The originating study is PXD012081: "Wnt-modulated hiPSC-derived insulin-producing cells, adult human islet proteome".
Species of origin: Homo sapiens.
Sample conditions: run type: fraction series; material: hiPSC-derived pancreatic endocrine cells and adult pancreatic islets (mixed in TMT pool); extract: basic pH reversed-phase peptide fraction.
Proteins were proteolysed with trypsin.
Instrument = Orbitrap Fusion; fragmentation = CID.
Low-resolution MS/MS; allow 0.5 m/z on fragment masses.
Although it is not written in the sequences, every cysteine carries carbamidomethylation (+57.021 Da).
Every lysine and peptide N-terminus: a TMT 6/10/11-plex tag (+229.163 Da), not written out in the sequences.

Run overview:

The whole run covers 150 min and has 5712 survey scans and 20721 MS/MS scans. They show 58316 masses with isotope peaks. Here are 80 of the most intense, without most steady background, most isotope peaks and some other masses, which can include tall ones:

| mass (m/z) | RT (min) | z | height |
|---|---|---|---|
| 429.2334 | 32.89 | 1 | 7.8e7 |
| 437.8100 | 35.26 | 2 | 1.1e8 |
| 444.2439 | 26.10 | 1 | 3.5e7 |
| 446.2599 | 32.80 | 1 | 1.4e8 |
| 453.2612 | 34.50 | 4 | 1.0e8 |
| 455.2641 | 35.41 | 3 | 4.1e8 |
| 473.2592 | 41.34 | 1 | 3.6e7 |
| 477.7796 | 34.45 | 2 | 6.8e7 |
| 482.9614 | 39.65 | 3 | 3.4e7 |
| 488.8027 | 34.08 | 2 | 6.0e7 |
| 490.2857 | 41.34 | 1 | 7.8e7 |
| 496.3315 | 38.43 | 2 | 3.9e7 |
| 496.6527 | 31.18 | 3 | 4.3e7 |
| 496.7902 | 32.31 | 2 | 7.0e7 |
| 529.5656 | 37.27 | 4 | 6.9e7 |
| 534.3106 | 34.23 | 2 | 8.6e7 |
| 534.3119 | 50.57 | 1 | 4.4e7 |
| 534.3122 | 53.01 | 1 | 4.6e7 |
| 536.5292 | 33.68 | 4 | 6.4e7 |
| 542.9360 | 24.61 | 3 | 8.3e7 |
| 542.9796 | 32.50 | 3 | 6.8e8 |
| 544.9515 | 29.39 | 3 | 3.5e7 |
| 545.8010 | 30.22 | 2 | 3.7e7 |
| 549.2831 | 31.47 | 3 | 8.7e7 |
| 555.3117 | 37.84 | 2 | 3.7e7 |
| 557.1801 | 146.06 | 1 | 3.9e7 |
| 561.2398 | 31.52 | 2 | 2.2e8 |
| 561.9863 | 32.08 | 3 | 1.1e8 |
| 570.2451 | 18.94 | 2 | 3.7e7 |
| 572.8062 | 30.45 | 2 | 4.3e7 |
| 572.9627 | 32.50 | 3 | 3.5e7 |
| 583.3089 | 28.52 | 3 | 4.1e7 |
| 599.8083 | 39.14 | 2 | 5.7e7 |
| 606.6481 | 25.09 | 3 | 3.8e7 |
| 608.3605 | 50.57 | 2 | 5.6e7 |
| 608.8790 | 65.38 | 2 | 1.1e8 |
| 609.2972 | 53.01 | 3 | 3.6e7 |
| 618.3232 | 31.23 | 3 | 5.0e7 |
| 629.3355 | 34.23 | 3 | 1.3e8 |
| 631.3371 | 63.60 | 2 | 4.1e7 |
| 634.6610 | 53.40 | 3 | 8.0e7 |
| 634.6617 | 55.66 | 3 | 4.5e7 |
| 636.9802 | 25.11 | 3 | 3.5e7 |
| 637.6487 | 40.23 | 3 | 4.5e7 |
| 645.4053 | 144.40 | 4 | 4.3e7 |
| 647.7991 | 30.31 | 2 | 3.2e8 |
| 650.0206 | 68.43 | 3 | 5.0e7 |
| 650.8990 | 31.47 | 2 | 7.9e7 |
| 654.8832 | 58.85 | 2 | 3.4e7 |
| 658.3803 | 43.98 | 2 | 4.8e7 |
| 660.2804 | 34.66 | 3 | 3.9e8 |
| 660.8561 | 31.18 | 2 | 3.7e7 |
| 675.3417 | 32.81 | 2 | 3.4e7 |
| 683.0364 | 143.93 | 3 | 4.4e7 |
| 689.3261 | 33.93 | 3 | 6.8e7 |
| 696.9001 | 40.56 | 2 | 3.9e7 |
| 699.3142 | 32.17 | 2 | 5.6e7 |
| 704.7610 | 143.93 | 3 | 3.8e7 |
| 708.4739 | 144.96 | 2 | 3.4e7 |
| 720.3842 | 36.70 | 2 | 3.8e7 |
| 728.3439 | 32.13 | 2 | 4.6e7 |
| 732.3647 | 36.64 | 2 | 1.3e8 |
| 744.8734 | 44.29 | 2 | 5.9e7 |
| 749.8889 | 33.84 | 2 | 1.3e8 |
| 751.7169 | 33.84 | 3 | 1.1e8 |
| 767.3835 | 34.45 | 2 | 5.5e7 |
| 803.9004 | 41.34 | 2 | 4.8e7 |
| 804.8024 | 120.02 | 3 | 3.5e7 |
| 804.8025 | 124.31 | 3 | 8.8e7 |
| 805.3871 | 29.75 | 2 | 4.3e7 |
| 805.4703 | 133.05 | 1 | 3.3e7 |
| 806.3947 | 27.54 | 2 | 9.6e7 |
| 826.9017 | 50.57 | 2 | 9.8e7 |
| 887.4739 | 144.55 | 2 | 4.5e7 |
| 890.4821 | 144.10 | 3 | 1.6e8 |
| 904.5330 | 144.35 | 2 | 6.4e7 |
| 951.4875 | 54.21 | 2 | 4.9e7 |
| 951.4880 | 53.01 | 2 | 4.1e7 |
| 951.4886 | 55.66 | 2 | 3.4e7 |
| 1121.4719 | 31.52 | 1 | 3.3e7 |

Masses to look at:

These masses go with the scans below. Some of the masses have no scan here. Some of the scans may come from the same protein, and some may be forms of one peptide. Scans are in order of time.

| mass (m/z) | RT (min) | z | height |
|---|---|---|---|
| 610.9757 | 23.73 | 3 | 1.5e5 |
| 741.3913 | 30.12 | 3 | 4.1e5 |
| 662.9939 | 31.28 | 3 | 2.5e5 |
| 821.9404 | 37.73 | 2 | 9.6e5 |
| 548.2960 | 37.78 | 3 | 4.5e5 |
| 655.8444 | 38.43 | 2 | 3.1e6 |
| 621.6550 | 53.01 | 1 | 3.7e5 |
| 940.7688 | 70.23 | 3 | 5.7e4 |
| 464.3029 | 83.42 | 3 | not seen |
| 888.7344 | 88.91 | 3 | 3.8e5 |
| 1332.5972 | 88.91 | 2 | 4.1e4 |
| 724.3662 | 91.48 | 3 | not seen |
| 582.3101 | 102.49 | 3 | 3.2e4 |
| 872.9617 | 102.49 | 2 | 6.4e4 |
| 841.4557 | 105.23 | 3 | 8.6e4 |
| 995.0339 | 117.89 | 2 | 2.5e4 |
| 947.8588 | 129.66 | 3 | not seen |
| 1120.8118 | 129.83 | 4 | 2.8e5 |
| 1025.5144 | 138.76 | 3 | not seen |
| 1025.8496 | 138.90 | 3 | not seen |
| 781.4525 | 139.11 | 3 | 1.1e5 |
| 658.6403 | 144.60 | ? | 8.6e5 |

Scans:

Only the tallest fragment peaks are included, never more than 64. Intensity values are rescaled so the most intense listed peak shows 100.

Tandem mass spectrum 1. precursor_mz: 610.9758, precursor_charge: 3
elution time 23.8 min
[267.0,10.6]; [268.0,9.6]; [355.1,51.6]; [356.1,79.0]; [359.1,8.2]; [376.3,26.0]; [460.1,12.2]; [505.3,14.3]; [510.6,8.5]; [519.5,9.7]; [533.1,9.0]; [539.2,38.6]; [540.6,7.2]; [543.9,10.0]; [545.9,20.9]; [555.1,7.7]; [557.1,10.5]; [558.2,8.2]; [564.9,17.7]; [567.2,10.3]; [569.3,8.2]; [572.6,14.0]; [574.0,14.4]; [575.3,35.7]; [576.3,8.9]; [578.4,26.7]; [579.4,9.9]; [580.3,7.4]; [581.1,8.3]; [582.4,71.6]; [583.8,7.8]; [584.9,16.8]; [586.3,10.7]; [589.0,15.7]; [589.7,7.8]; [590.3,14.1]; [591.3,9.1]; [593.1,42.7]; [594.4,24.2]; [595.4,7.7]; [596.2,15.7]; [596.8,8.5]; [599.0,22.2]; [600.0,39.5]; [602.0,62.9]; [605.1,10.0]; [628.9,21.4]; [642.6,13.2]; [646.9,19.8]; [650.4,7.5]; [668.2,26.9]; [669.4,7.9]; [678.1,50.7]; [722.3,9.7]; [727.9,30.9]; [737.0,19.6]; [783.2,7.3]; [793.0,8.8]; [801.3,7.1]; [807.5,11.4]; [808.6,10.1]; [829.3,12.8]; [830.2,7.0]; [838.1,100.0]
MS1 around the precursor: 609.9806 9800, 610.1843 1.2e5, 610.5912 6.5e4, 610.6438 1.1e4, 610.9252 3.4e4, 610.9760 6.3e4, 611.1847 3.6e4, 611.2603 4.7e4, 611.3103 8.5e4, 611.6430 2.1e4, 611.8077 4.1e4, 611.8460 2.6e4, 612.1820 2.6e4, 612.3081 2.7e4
Assigned peaks:
  376.3 y1+ +K
  539.2 y2+ +Y
  668.2 y3+ +E
  783.2 y4+ +D
  578.4 y7++ +SRE
  628.9 y8++ +T
  737.0 y10++ +SE
  359.1 b1+ +E
  575.3 b3+ +SE
  460.1 b6++ +TSR
  582.4 b8++ +ED
  646.9 b9++ +E
  650.4 y3-H2O+
  557.1 b3-H2O+
  605.1 prec-H2O+++
  576.3 b3+ isotope
  669.4 y3+ isotope
Call: ESETSREDEYK
Confidence: almost certain
From: Protein phosphatase 1 regulatory subunit 12A (PPP1R12A, O14974)

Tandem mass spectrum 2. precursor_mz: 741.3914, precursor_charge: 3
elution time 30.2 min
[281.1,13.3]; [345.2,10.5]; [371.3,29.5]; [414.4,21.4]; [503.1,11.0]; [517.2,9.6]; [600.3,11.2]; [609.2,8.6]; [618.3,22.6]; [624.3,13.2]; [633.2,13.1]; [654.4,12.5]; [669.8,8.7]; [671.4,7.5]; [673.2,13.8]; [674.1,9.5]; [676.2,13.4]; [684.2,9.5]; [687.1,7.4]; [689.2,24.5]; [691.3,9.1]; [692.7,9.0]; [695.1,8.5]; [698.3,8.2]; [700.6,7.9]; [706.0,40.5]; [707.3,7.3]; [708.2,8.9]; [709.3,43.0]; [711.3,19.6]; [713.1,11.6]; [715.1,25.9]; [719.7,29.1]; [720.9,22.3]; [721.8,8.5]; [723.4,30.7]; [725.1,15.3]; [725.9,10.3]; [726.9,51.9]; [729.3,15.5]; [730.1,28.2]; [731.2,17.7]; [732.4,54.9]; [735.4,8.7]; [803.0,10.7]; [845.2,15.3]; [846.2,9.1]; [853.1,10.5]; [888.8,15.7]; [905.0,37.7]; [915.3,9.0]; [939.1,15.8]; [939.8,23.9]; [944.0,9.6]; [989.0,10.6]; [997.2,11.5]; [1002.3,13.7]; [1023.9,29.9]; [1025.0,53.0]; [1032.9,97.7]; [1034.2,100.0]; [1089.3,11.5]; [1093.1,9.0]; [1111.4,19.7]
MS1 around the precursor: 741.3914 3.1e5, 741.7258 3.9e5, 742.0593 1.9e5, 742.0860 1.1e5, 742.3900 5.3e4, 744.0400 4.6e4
Assigned peaks:
  414.4 y4+
  609.2 y10++
  689.2 y11++ +C
  803.0 y13++ +LN
  888.8 y15++ +AT
  939.8 y16++ +T
  345.2 b1+ +D
  517.2 b3+ +TA
  618.3 b4+ +T
  654.4 b10++
  905.0 b13++ +GSK
  989.0 b15++ +PA
  1025.0 b16++ +A
  600.3 b4-H2O+ or y10-H2O++
Call: DTATLNCQSSGSKPAAR
Confidence: almost certain
From: Cell adhesion molecule 3 (CADM3, Q8N126)

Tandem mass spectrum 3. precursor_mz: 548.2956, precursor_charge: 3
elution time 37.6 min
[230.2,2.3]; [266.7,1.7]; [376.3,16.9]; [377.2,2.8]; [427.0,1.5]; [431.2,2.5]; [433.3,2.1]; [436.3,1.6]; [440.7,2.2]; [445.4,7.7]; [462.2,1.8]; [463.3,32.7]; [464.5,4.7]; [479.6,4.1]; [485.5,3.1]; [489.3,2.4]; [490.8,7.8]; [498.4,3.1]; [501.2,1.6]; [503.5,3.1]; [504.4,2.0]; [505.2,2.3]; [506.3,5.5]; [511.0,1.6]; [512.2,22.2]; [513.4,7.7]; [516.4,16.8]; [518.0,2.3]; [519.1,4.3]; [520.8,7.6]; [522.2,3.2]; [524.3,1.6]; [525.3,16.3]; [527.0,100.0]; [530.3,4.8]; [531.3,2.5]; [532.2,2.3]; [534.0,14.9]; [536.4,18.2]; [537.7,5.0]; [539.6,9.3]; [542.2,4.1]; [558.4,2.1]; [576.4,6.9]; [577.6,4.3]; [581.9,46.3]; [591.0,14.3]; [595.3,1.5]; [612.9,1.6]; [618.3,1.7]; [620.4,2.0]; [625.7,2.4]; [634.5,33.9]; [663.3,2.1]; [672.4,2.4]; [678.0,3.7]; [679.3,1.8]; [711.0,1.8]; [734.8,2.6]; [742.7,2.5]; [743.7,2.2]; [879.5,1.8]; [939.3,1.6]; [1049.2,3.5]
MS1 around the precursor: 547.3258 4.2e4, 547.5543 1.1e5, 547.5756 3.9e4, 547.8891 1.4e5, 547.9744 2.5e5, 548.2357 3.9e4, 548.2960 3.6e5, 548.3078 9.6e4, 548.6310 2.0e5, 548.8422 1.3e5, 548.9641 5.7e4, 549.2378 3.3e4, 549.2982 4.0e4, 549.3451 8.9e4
Assigned peaks:
  376.3 y1+ +K
  463.3 y2+ +S
  576.4 y3+ +L
  663.3 y4+ +S
  490.8 b7++
  591.0 b9++ +SL
  634.5 b10++ +S
  558.4 y3-H2O+
  525.3 b8-H2O++
  581.9 b9-H2O++
  377.2 y1+ isotope
  464.5 y2+ isotope
Call: TTDATCTSLSK
Confidence: almost certain
From: F-box/LRR-repeat protein 20 (FBXL20, Q96IG2)

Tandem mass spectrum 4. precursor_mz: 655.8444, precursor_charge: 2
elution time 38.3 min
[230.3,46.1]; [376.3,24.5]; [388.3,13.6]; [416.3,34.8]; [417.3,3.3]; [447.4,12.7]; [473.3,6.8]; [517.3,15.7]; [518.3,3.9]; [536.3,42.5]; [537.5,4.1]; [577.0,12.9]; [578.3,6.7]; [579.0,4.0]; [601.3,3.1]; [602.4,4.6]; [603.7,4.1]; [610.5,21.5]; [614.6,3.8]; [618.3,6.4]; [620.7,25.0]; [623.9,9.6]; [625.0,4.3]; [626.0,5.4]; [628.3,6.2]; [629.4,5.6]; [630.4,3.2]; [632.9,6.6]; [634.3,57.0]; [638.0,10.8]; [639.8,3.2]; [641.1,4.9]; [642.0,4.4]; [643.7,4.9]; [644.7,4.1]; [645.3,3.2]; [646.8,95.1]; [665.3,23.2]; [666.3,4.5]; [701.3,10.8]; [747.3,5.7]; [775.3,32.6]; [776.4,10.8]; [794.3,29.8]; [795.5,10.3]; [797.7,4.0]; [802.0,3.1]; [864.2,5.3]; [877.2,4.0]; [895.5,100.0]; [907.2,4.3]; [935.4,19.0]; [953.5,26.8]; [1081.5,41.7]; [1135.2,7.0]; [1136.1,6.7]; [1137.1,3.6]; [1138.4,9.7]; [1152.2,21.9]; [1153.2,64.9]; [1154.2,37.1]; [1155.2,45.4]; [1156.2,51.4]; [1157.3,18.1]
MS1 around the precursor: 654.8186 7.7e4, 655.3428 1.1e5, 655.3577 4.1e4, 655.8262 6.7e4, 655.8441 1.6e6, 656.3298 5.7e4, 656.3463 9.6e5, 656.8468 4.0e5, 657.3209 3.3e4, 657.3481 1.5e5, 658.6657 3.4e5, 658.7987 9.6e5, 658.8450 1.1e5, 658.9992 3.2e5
Assigned peaks:
  376.3 y1+ +K
  447.4 y2+ +A
  665.3 y4+ +M(+15.99)A
  895.5 y6+ +DD
  416.3 b1+ +W
  935.4 b6+
  628.3 b3-H2O+
  775.3 b4-H2O+
  388.3 a1+
  618.3 a3+
  646.8 prec-H2O++
  417.3 b1+ isotope
  666.3 y4+ isotope
  776.4 b4-H2O+ isotope
Call: WDDM(+15.99)AAK
Confidence: highly likely
From: Nucleosome-remodeling factor subunit BPTF (BPTF, Q12830)

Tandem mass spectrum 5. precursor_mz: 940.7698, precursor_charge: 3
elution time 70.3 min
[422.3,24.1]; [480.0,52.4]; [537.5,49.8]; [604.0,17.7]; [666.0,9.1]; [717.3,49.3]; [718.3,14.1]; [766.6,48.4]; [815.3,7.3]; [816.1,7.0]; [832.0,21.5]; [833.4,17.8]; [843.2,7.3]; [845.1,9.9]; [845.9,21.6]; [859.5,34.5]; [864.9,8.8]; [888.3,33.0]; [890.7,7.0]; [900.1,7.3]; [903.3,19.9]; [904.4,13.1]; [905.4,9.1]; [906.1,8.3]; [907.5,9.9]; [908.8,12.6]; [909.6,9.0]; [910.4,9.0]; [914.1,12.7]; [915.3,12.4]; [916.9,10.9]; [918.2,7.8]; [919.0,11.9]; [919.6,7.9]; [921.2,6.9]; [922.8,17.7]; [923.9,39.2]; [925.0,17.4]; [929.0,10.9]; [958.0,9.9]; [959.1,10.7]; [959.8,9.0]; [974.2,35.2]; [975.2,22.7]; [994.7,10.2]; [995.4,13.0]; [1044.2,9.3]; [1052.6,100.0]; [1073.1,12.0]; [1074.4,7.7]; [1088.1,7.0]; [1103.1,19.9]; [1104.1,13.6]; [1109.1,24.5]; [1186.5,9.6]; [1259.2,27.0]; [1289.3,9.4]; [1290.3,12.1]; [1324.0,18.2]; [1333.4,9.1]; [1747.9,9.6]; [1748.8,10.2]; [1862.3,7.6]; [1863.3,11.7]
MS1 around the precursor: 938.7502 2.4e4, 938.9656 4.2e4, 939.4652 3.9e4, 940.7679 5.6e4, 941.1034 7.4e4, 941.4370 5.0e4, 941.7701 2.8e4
Assigned peaks:
  604.0 y5+
  717.3 y6+ +L
  832.0 y7+ +D
  903.3 y8+ +A
  974.2 y9+ +A
  1103.1 y10+ +E
  1289.3 y11+ +W
  843.2 b6+
  422.3 b6++
  480.0 b7++ +D
  1073.1 b8+ +D
  537.5 b8++
  1186.5 b9+ +L
  666.0 b11++ +GS
  766.6 b13++ +SN
  859.5 b14++ +W
  923.9 b15++ +E
  959.1 b16++ +A
  994.7 b17++ +A
  1052.6 b18++ +D
  1109.1 b19++ +L
  1259.2 b22++ +GNE
  1324.0 b23++ +E
  922.8 y17-H2O++
  718.3 y6+ isotope
  904.4 y8+ isotope
  975.2 y9+ isotope
  1104.1 y10+ isotope
Call: RSASPDDDLGSSNWEAADLGNEER
Confidence: almost certain
From: Small acidic protein (SMAP, O00193)

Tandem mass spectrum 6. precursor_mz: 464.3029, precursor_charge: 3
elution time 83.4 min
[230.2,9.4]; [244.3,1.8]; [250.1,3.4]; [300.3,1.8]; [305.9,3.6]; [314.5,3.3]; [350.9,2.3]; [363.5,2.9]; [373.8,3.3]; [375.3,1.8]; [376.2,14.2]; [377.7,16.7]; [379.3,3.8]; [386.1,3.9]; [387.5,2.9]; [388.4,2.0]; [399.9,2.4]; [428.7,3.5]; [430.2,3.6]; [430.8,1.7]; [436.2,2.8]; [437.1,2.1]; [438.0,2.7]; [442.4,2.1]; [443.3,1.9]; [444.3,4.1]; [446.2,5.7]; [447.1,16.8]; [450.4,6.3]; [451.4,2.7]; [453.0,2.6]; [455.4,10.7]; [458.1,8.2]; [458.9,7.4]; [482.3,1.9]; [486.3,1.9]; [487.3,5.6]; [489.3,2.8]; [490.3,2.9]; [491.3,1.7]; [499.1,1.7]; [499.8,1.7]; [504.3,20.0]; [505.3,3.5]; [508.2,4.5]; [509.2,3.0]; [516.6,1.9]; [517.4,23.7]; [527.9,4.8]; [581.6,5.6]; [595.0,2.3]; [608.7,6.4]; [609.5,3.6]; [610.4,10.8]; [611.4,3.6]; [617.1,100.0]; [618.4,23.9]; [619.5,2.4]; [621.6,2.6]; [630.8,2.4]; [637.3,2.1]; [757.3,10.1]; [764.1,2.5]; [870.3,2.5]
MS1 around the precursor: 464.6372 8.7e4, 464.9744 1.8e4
Assigned peaks:
  376.2 y1+ +K
  504.3 y2+ +Q
  617.1 y3+ +L
  447.1 y5++ +QF
  444.3 b5++
  610.4 b3-NH3+
  505.3 y2+ isotope
  611.4 b3-NH3+ isotope
Call: LRQFLQK
Confidence: almost certain
From: Somatostatin (SST, P61278)

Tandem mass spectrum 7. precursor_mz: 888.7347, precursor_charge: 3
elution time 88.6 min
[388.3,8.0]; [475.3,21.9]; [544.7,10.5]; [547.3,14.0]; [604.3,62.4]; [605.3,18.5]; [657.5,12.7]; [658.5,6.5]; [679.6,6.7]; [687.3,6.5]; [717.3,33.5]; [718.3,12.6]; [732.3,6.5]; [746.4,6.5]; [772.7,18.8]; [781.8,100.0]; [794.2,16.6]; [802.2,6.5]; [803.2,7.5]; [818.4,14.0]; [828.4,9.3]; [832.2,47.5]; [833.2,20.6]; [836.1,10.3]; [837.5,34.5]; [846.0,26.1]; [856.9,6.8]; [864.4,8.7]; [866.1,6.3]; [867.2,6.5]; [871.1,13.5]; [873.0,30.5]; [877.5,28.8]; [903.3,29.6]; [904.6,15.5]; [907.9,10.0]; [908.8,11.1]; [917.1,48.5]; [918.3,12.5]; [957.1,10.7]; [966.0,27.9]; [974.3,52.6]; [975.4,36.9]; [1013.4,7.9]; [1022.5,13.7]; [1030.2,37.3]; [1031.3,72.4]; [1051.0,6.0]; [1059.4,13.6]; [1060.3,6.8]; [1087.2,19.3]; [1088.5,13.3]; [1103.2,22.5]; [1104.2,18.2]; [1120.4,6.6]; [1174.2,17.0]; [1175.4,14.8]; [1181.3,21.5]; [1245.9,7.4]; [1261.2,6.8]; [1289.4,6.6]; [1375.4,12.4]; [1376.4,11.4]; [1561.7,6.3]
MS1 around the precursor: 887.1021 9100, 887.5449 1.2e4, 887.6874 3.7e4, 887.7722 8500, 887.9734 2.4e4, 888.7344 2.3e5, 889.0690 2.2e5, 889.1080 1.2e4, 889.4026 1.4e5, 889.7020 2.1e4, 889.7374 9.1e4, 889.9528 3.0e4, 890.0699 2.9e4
Compared with scan 5, the neutral mass is about 156.11 Da lighter. The peaks in common include that scan's y5+, y6+, y7+, y8+, y9+, y10+ and y11+. Moved by the same mass, divided by the ion's charge: that scan's b6+ to 687.3 (b5+ here), b9+ to 1030.2 (b8+ here), b14++ to 781.8 (b13++ here), b15++ to 846.0 (b14++ here), b19++ to 1031.3 (b18++ here).
Assigned peaks:
  604.3 y5+
  717.3 y6+ +L
  832.2 y7+ +D
  903.3 y8+ +A
  974.3 y9+ +A
  1103.2 y10+ +E
  1289.4 y11+ +W
  388.3 b2+ +SA
  687.3 b5+ +SPD
  802.2 b6+ +D
  1030.2 b8+ +DL
  1087.2 b9+ +G
  1261.2 b11+ +SS
  1375.4 b12+ +N
  1561.7 b13+ +W
  781.8 b13++
  846.0 b14++ +E
  1031.3 b18++
  1059.4 b19++ +G
  1181.3 b21++ +NE
  1245.9 b22++ +E
  907.9 b16-H2O++
  917.1 b7+ or b16++
  1174.2 b10+ or y22++
  605.3 y5+ isotope
  718.3 y6+ isotope
  833.2 y7+ isotope
  975.4 y9+ isotope
  1104.2 y10+ isotope
  1376.4 b12+ isotope
Call: SASPDDDLGSSNWEAADLGNEER
Confidence: almost certain
From: Small acidic protein (SMAP, O00193)

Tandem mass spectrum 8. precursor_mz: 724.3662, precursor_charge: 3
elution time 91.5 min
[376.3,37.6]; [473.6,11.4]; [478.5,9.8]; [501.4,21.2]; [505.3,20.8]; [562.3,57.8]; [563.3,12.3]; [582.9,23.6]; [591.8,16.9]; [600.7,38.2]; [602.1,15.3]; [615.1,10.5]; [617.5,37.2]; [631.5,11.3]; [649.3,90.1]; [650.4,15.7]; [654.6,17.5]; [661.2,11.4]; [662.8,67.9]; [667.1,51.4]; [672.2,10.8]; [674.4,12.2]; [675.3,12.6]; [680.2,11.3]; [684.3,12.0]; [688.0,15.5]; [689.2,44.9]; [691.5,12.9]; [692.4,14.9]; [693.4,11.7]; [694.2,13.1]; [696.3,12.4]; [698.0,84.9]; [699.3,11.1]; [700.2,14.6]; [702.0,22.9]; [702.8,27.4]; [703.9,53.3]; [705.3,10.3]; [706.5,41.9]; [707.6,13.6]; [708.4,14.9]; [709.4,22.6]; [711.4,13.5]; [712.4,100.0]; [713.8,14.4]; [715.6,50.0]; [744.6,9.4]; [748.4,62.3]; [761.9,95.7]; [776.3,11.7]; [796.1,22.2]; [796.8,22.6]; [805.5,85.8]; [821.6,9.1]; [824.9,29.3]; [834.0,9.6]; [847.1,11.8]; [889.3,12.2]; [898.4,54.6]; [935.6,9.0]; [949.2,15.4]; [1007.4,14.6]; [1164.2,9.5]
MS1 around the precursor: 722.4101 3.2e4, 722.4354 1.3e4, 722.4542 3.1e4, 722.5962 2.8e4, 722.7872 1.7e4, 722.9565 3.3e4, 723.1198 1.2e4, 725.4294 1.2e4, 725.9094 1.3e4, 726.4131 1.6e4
Assigned peaks:
  376.3 y1+ +K
  505.3 y2+ +E
  562.3 y3+ +G
  649.3 y4+ +S
  748.4 y5+ +V
  1007.4 y7+ +CV
  699.3 y10++ +NLY
  501.4 b6++
  582.9 b7++ +Y
  662.8 b8++ +C
  712.4 b9++ +V
  761.9 b10++ +V
  805.5 b11++ +S
  834.0 b12++ +G
  898.4 b13++ +E
  563.3 y3+ isotope
  650.4 y4+ isotope
Call: DHYENLYCVVSGEK
Confidence: almost certain
From: Bifunctional peptidase and (3S)-lysyl hydroxylase JMJD7 (JMJD7, P0C870) (or a close relative)

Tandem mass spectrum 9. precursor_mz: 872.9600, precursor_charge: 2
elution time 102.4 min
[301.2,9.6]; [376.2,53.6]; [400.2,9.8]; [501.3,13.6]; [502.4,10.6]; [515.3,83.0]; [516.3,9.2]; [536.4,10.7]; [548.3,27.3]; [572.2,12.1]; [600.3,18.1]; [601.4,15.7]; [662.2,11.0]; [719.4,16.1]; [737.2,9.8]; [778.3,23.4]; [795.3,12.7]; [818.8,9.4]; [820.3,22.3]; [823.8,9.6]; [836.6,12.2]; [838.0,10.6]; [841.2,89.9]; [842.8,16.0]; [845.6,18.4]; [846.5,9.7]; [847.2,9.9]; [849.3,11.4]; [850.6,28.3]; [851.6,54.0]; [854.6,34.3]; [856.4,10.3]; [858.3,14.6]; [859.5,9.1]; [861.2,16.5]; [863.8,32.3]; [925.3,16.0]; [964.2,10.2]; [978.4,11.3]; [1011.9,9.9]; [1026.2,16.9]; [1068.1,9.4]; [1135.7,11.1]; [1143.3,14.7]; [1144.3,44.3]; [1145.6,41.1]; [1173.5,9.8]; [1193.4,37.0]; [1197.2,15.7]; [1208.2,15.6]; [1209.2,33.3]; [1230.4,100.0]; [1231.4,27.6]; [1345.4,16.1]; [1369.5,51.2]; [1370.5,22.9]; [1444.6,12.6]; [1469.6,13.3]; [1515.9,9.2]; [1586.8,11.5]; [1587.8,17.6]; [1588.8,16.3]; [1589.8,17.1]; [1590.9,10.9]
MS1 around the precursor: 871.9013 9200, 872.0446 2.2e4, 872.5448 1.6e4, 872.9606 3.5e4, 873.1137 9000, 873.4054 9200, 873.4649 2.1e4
Assigned peaks:
  376.2 y1+ +K
  548.3 y3+ +GD
  778.3 y5+ +TE
  925.3 y6+ +F
  1026.2 y7+ +T
  1173.5 y8+ +F
  1230.4 y9+ +G
  1345.4 y10+ +D
  1444.6 y11+ +V
  301.2 b1+ +A
  400.2 b2+ +V
  515.3 b3+ +D
  572.2 b4+ +G
  719.4 b5+ +F
  820.3 b6+ +T
  1369.5 b11+
  863.8 prec-H2O++
  516.3 b3+ isotope
  1231.4 y9+ isotope
  1370.5 b11+ isotope
Call: AVDGFTFTEGDK
Confidence: almost certain
From: Neural cell adhesion molecule 2 (NCAM2, O15394)

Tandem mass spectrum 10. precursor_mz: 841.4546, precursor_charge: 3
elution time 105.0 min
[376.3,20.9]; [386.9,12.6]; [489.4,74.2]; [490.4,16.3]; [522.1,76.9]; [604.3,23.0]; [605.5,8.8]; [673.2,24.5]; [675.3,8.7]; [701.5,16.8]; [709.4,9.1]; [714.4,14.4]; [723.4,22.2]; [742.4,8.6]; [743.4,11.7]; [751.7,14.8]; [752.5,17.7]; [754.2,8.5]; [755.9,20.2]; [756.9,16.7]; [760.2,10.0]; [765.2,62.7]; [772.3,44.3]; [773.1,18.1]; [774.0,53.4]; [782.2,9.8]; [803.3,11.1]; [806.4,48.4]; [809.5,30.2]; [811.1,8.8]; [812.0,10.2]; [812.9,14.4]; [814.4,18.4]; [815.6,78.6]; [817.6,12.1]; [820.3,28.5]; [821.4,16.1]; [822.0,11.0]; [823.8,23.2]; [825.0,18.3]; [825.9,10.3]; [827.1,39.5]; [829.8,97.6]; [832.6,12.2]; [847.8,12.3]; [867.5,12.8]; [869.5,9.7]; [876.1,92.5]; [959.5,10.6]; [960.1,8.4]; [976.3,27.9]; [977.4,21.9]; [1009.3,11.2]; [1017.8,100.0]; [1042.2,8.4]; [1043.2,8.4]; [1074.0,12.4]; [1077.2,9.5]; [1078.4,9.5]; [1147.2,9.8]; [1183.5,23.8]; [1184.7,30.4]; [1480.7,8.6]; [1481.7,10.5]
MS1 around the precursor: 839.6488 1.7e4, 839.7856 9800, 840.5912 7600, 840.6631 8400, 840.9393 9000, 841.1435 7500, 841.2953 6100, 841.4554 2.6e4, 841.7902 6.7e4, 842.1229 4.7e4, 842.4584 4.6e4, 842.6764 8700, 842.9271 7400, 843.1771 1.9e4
Assigned peaks:
  376.3 y1+ +K
  489.4 y2+ +L
  604.3 y3+ +D
  675.3 y4+ +A
  772.3 y5+ +P
  386.9 y5++
  829.8 y6+ +G
  976.3 y7+ +F
  1480.7 y12+
  522.1 b7++
  673.2 b10++ +TSN
  723.4 b11++ +T
  774.0 b12++ +T
  847.8 b13++ +F
  876.1 b14++ +G
  960.1 b16++ +PA
  1017.8 b17++ +D
  1074.0 b18++ +L
  959.5 y7-NH3+
  714.4 b11-H2O++
  490.4 y2+ isotope
  605.5 y3+ isotope
  773.1 y5+ isotope
  977.4 y7+ isotope
Call: AVLREEDTSNTTFGPADLK
Confidence: almost certain
From: Nucleosome-remodeling factor subunit BPTF (BPTF, Q12830)

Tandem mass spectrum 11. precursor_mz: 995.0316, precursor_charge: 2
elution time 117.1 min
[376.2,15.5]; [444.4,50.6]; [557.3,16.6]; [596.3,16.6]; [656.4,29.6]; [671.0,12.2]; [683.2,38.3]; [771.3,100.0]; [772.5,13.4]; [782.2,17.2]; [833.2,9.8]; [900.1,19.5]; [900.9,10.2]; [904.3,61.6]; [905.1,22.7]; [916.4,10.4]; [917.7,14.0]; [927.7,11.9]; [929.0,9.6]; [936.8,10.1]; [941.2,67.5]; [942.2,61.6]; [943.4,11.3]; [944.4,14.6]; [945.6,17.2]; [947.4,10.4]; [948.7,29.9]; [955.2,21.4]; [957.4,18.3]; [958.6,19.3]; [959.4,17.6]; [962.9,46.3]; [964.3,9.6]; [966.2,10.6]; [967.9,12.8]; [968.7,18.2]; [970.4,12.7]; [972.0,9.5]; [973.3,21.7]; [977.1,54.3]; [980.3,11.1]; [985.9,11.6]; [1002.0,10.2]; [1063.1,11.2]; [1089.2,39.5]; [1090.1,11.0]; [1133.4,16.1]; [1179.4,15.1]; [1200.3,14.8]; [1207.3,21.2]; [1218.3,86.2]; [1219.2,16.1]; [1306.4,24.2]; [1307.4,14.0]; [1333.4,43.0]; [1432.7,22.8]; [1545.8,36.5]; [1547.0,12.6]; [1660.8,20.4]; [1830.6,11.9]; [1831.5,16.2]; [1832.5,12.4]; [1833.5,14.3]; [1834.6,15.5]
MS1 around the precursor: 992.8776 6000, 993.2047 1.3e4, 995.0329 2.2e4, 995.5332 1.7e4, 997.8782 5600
Assigned peaks:
  376.2 y1+ +K
  596.3 y3+ +GY
  683.2 y4+ +S
  782.2 y5+ +V
  945.6 y6+ +Y
  1089.2 y8+ +SG
  1218.3 y9+ +E
  1333.4 y10+ +D
  1545.8 y12+ +LV
  1660.8 y13+ +D
  444.4 b2+ +VD
  557.3 b3+ +L
  656.4 b4+ +V
  771.3 b5+ +D
  900.1 b6+ +E
  1207.3 b9+ +SGY
  1306.4 b10+ +V
  1432.7 y11+ or b12-H2O+
  985.9 prec-H2O++
  772.5 b5+ isotope
  1090.1 y8+ isotope
  1219.2 y9+ isotope
  1307.4 b10+ isotope
  1547.0 y12+ isotope
Call: VDLVDESGYVSGYK
Confidence: almost certain
From: Tubulin polymerization-promoting protein (TPPP, O94811)

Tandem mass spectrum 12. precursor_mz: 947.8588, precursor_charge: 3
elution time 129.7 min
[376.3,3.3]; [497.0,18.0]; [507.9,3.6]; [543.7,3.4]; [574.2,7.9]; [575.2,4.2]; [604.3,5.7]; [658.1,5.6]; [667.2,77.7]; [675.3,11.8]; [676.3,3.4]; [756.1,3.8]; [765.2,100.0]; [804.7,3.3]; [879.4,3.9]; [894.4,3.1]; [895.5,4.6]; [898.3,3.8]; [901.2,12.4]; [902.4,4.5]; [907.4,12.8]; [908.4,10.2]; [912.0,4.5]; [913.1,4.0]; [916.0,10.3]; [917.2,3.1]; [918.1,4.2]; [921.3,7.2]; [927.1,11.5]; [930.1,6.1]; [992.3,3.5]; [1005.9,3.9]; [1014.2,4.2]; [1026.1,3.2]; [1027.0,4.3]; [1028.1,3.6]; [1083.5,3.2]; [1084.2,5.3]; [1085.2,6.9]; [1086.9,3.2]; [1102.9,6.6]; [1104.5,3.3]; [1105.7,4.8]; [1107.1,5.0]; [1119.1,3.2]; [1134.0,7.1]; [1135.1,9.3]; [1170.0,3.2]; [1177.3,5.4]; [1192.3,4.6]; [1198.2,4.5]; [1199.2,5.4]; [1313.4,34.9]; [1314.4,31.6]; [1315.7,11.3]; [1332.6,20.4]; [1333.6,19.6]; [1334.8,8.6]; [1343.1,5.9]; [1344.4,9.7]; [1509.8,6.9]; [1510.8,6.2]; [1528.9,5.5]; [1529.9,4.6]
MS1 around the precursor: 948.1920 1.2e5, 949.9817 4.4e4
Assigned peaks:
  376.3 y1+ +K
  921.3 y4+ +STK
  497.0 y5++ +A
  1332.6 y8+ +PQD
  667.2 y8++
  1528.9 y10+ +PV
  765.2 y10++
  1084.2 y16++
  604.3 b4+
  675.3 b5+ +A
  901.2 b7+ +PE
  1014.2 b8+ +L
  1313.4 b11+ +ALD
  1509.8 b13+ +PV
  676.3 b5+ isotope
  902.4 b7+ isotope
  1314.4 b11+ isotope
  1333.6 y8+ isotope
  1529.9 y10+ isotope
Call: MGGEAPELALDPVPQDASTKK
Confidence: almost certain
From: Apoptosis regulator BAX (BAX, Q07812)

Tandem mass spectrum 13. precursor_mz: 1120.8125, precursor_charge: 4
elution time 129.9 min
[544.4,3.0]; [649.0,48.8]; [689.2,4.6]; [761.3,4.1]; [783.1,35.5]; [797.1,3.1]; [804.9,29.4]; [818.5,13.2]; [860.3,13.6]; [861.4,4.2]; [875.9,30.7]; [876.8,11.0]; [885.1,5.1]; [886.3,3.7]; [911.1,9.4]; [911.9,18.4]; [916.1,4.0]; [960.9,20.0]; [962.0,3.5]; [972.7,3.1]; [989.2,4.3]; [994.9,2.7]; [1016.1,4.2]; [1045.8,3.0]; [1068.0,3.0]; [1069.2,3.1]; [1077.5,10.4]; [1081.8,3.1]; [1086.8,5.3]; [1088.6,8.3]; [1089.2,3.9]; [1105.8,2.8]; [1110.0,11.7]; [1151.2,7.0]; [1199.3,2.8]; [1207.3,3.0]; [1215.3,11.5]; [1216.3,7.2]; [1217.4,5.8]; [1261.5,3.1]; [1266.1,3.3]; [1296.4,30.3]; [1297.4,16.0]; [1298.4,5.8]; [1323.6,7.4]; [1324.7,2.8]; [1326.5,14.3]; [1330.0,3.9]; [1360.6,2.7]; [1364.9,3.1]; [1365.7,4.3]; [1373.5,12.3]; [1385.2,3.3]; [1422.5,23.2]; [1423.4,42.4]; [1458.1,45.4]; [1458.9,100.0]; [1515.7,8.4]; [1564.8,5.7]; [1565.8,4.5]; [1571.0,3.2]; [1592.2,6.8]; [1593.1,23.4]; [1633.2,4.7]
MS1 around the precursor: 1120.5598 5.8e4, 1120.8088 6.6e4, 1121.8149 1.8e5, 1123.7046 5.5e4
Assigned peaks: -
Call: no confident match

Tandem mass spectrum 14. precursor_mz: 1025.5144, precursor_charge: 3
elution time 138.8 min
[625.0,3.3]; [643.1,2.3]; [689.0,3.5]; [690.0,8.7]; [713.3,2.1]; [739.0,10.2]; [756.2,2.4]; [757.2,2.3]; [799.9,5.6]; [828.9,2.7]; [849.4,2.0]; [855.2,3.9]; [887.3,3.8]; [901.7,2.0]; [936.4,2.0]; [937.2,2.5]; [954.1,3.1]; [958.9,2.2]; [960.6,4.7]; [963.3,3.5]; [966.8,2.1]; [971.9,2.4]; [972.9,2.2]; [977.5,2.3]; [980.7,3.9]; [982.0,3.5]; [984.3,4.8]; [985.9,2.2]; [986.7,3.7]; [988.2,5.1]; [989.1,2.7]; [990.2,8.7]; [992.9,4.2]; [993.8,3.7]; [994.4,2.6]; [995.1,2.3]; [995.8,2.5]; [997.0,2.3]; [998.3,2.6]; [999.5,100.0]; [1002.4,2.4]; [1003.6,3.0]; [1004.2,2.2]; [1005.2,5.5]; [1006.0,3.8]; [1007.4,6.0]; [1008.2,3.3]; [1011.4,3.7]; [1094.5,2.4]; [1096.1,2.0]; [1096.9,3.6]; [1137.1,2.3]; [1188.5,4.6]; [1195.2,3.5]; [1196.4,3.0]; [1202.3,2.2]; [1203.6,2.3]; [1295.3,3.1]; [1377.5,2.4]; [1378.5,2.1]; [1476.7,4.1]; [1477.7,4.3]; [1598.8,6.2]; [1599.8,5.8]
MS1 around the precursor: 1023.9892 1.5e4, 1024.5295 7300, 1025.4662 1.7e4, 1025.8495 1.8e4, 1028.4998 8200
Assigned peaks:
  713.3 y4+
  887.3 y6+ +SS
  1598.8 y13+
  799.9 y13++
  1476.7 b11+
  739.0 b11++
  1094.5 b18++
  1477.7 b11+ isotope
  1599.8 y13+ isotope
Call: RPFFEEAAAEVPSPDSEVSSYSSK
Confidence: highly likely
From: Melanoma-associated antigen E1 (MAGEE1, Q9HCI5)

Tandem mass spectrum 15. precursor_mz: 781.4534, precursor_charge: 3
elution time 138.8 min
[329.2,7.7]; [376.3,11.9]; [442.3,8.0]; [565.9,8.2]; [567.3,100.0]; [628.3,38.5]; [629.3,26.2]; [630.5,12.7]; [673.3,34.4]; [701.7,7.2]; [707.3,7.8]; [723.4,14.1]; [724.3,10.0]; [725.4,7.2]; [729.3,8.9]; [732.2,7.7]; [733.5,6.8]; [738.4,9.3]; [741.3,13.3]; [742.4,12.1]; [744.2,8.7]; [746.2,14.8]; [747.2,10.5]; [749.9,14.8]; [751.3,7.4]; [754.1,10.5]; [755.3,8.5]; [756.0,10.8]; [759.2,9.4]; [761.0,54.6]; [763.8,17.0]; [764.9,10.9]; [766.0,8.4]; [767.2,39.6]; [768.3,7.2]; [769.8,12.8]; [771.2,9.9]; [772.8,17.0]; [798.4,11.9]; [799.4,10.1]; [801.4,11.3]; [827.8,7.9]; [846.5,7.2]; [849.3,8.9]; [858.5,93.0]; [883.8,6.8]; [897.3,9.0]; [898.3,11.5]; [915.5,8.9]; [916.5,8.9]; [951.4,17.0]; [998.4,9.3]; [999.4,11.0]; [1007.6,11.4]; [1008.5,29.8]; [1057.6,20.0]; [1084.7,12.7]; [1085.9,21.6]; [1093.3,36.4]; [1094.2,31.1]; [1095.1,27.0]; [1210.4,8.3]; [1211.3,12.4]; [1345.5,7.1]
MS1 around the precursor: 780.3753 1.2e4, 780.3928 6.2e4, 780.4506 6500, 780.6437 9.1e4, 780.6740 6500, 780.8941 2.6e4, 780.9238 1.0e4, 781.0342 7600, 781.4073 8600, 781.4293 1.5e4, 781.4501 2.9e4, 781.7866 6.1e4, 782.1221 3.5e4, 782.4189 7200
Assigned peaks:
  567.3 y8++
  673.3 y10++ +PD
  772.8 y12++ +VT
  801.4 y13++ +G
  915.5 y15++ +DL
  951.4 y16++ +A
  1007.6 y17++ +L
  329.2 b1+ +V
  442.3 b2+ +L
  628.3 b4+ +AD
  741.3 b5+ +L
  798.4 b6+ +G
  1084.7 b17++
  723.4 y11++ or b5-H2O+
Call: VLADLGVTPDKITNSGQR
Confidence: almost certain
From: Protein kinase C epsilon type (PRKCE, Q02156)

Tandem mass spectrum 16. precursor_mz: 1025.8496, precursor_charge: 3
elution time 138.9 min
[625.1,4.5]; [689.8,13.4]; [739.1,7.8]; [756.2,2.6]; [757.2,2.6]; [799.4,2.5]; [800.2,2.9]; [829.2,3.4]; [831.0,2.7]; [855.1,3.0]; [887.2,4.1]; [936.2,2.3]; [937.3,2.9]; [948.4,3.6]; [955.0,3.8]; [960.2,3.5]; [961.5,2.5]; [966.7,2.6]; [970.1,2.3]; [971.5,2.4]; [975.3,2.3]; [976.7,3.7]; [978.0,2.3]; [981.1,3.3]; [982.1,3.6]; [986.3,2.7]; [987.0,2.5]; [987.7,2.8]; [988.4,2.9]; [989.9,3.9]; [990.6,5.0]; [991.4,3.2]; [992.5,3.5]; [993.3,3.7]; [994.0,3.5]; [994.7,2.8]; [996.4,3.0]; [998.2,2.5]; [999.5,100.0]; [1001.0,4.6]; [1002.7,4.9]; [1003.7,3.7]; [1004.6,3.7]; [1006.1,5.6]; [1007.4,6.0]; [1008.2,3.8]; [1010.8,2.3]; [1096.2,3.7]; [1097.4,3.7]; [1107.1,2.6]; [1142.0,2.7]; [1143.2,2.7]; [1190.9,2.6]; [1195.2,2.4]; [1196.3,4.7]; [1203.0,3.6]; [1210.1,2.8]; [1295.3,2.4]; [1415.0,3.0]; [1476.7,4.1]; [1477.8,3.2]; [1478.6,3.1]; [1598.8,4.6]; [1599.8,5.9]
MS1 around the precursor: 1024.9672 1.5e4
Assigned peaks:
  1598.8 y13+
  689.8 b10++
  1476.7 b11+ +V
  831.0 b13++ +PS
  1477.8 b11+ isotope
Call: RPFFEEAAAEVPSPDSEVSSYSSK as its M+1 isotope
Confidence: less likely
From: Melanoma-associated antigen E1 (MAGEE1, Q9HCI5), if the peptide is right

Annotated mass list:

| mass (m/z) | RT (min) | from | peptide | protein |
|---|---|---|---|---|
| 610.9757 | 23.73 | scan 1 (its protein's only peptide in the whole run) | ESETSREDEYK | PPP1R12A (rests on one peptide) |
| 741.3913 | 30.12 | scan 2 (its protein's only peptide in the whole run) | DTATLNCQSSGSKPAAR | CADM3 (rests on one peptide) |
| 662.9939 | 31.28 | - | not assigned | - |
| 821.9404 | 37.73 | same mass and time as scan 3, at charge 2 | TTDATCTSLSK | FBXL20 |
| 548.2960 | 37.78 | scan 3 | TTDATCTSLSK | FBXL20 |
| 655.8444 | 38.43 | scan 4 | WDDM(+15.99)AAK | BPTF |
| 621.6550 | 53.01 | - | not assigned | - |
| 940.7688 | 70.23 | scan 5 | RSASPDDDLGSSNWEAADLGNEER | SMAP |
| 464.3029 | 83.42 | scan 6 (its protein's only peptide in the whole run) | LRQFLQK | SST (rests on one peptide) |
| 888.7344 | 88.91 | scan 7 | SASPDDDLGSSNWEAADLGNEER | SMAP |
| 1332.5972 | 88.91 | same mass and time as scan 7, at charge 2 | SASPDDDLGSSNWEAADLGNEER | SMAP |
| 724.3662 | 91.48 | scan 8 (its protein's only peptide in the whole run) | DHYENLYCVVSGEK | JMJD7 (or a close relative) (rests on one peptide) |
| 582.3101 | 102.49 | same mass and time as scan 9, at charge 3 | AVDGFTFTEGDK | NCAM2 |
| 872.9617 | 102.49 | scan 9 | AVDGFTFTEGDK | NCAM2 |
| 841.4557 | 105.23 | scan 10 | AVLREEDTSNTTFGPADLK | BPTF |
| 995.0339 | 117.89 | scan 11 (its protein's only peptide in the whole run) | VDLVDESGYVSGYK | TPPP (rests on one peptide) |
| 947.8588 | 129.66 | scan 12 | MGGEAPELALDPVPQDASTKK | BAX |
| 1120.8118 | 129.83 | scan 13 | not assigned | - |
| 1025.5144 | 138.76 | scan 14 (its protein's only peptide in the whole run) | RPFFEEAAAEVPSPDSEVSSYSSK | MAGEE1 (rests on one peptide) |
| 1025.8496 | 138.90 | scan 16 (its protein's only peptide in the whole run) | RPFFEEAAAEVPSPDSEVSSYSSK as its M+1 isotope (only a guess) | MAGEE1, if the peptide is right (rests on one peptide) |
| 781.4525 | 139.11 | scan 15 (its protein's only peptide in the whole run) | VLADLGVTPDKITNSGQR | PRKCE (rests on one peptide) |
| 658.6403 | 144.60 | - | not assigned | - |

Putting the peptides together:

- Scans 4 and 10: 2 peptides of Nucleosome-remodeling factor subunit BPTF (BPTF, Q12830). These scans cover residues 293-311 and 1919-1925 of its 3046 residues.
- Scans 5 and 7: 2 peptides of Small acidic protein (SMAP, O00193). These scans cover residues 14-37 of its 183 residues.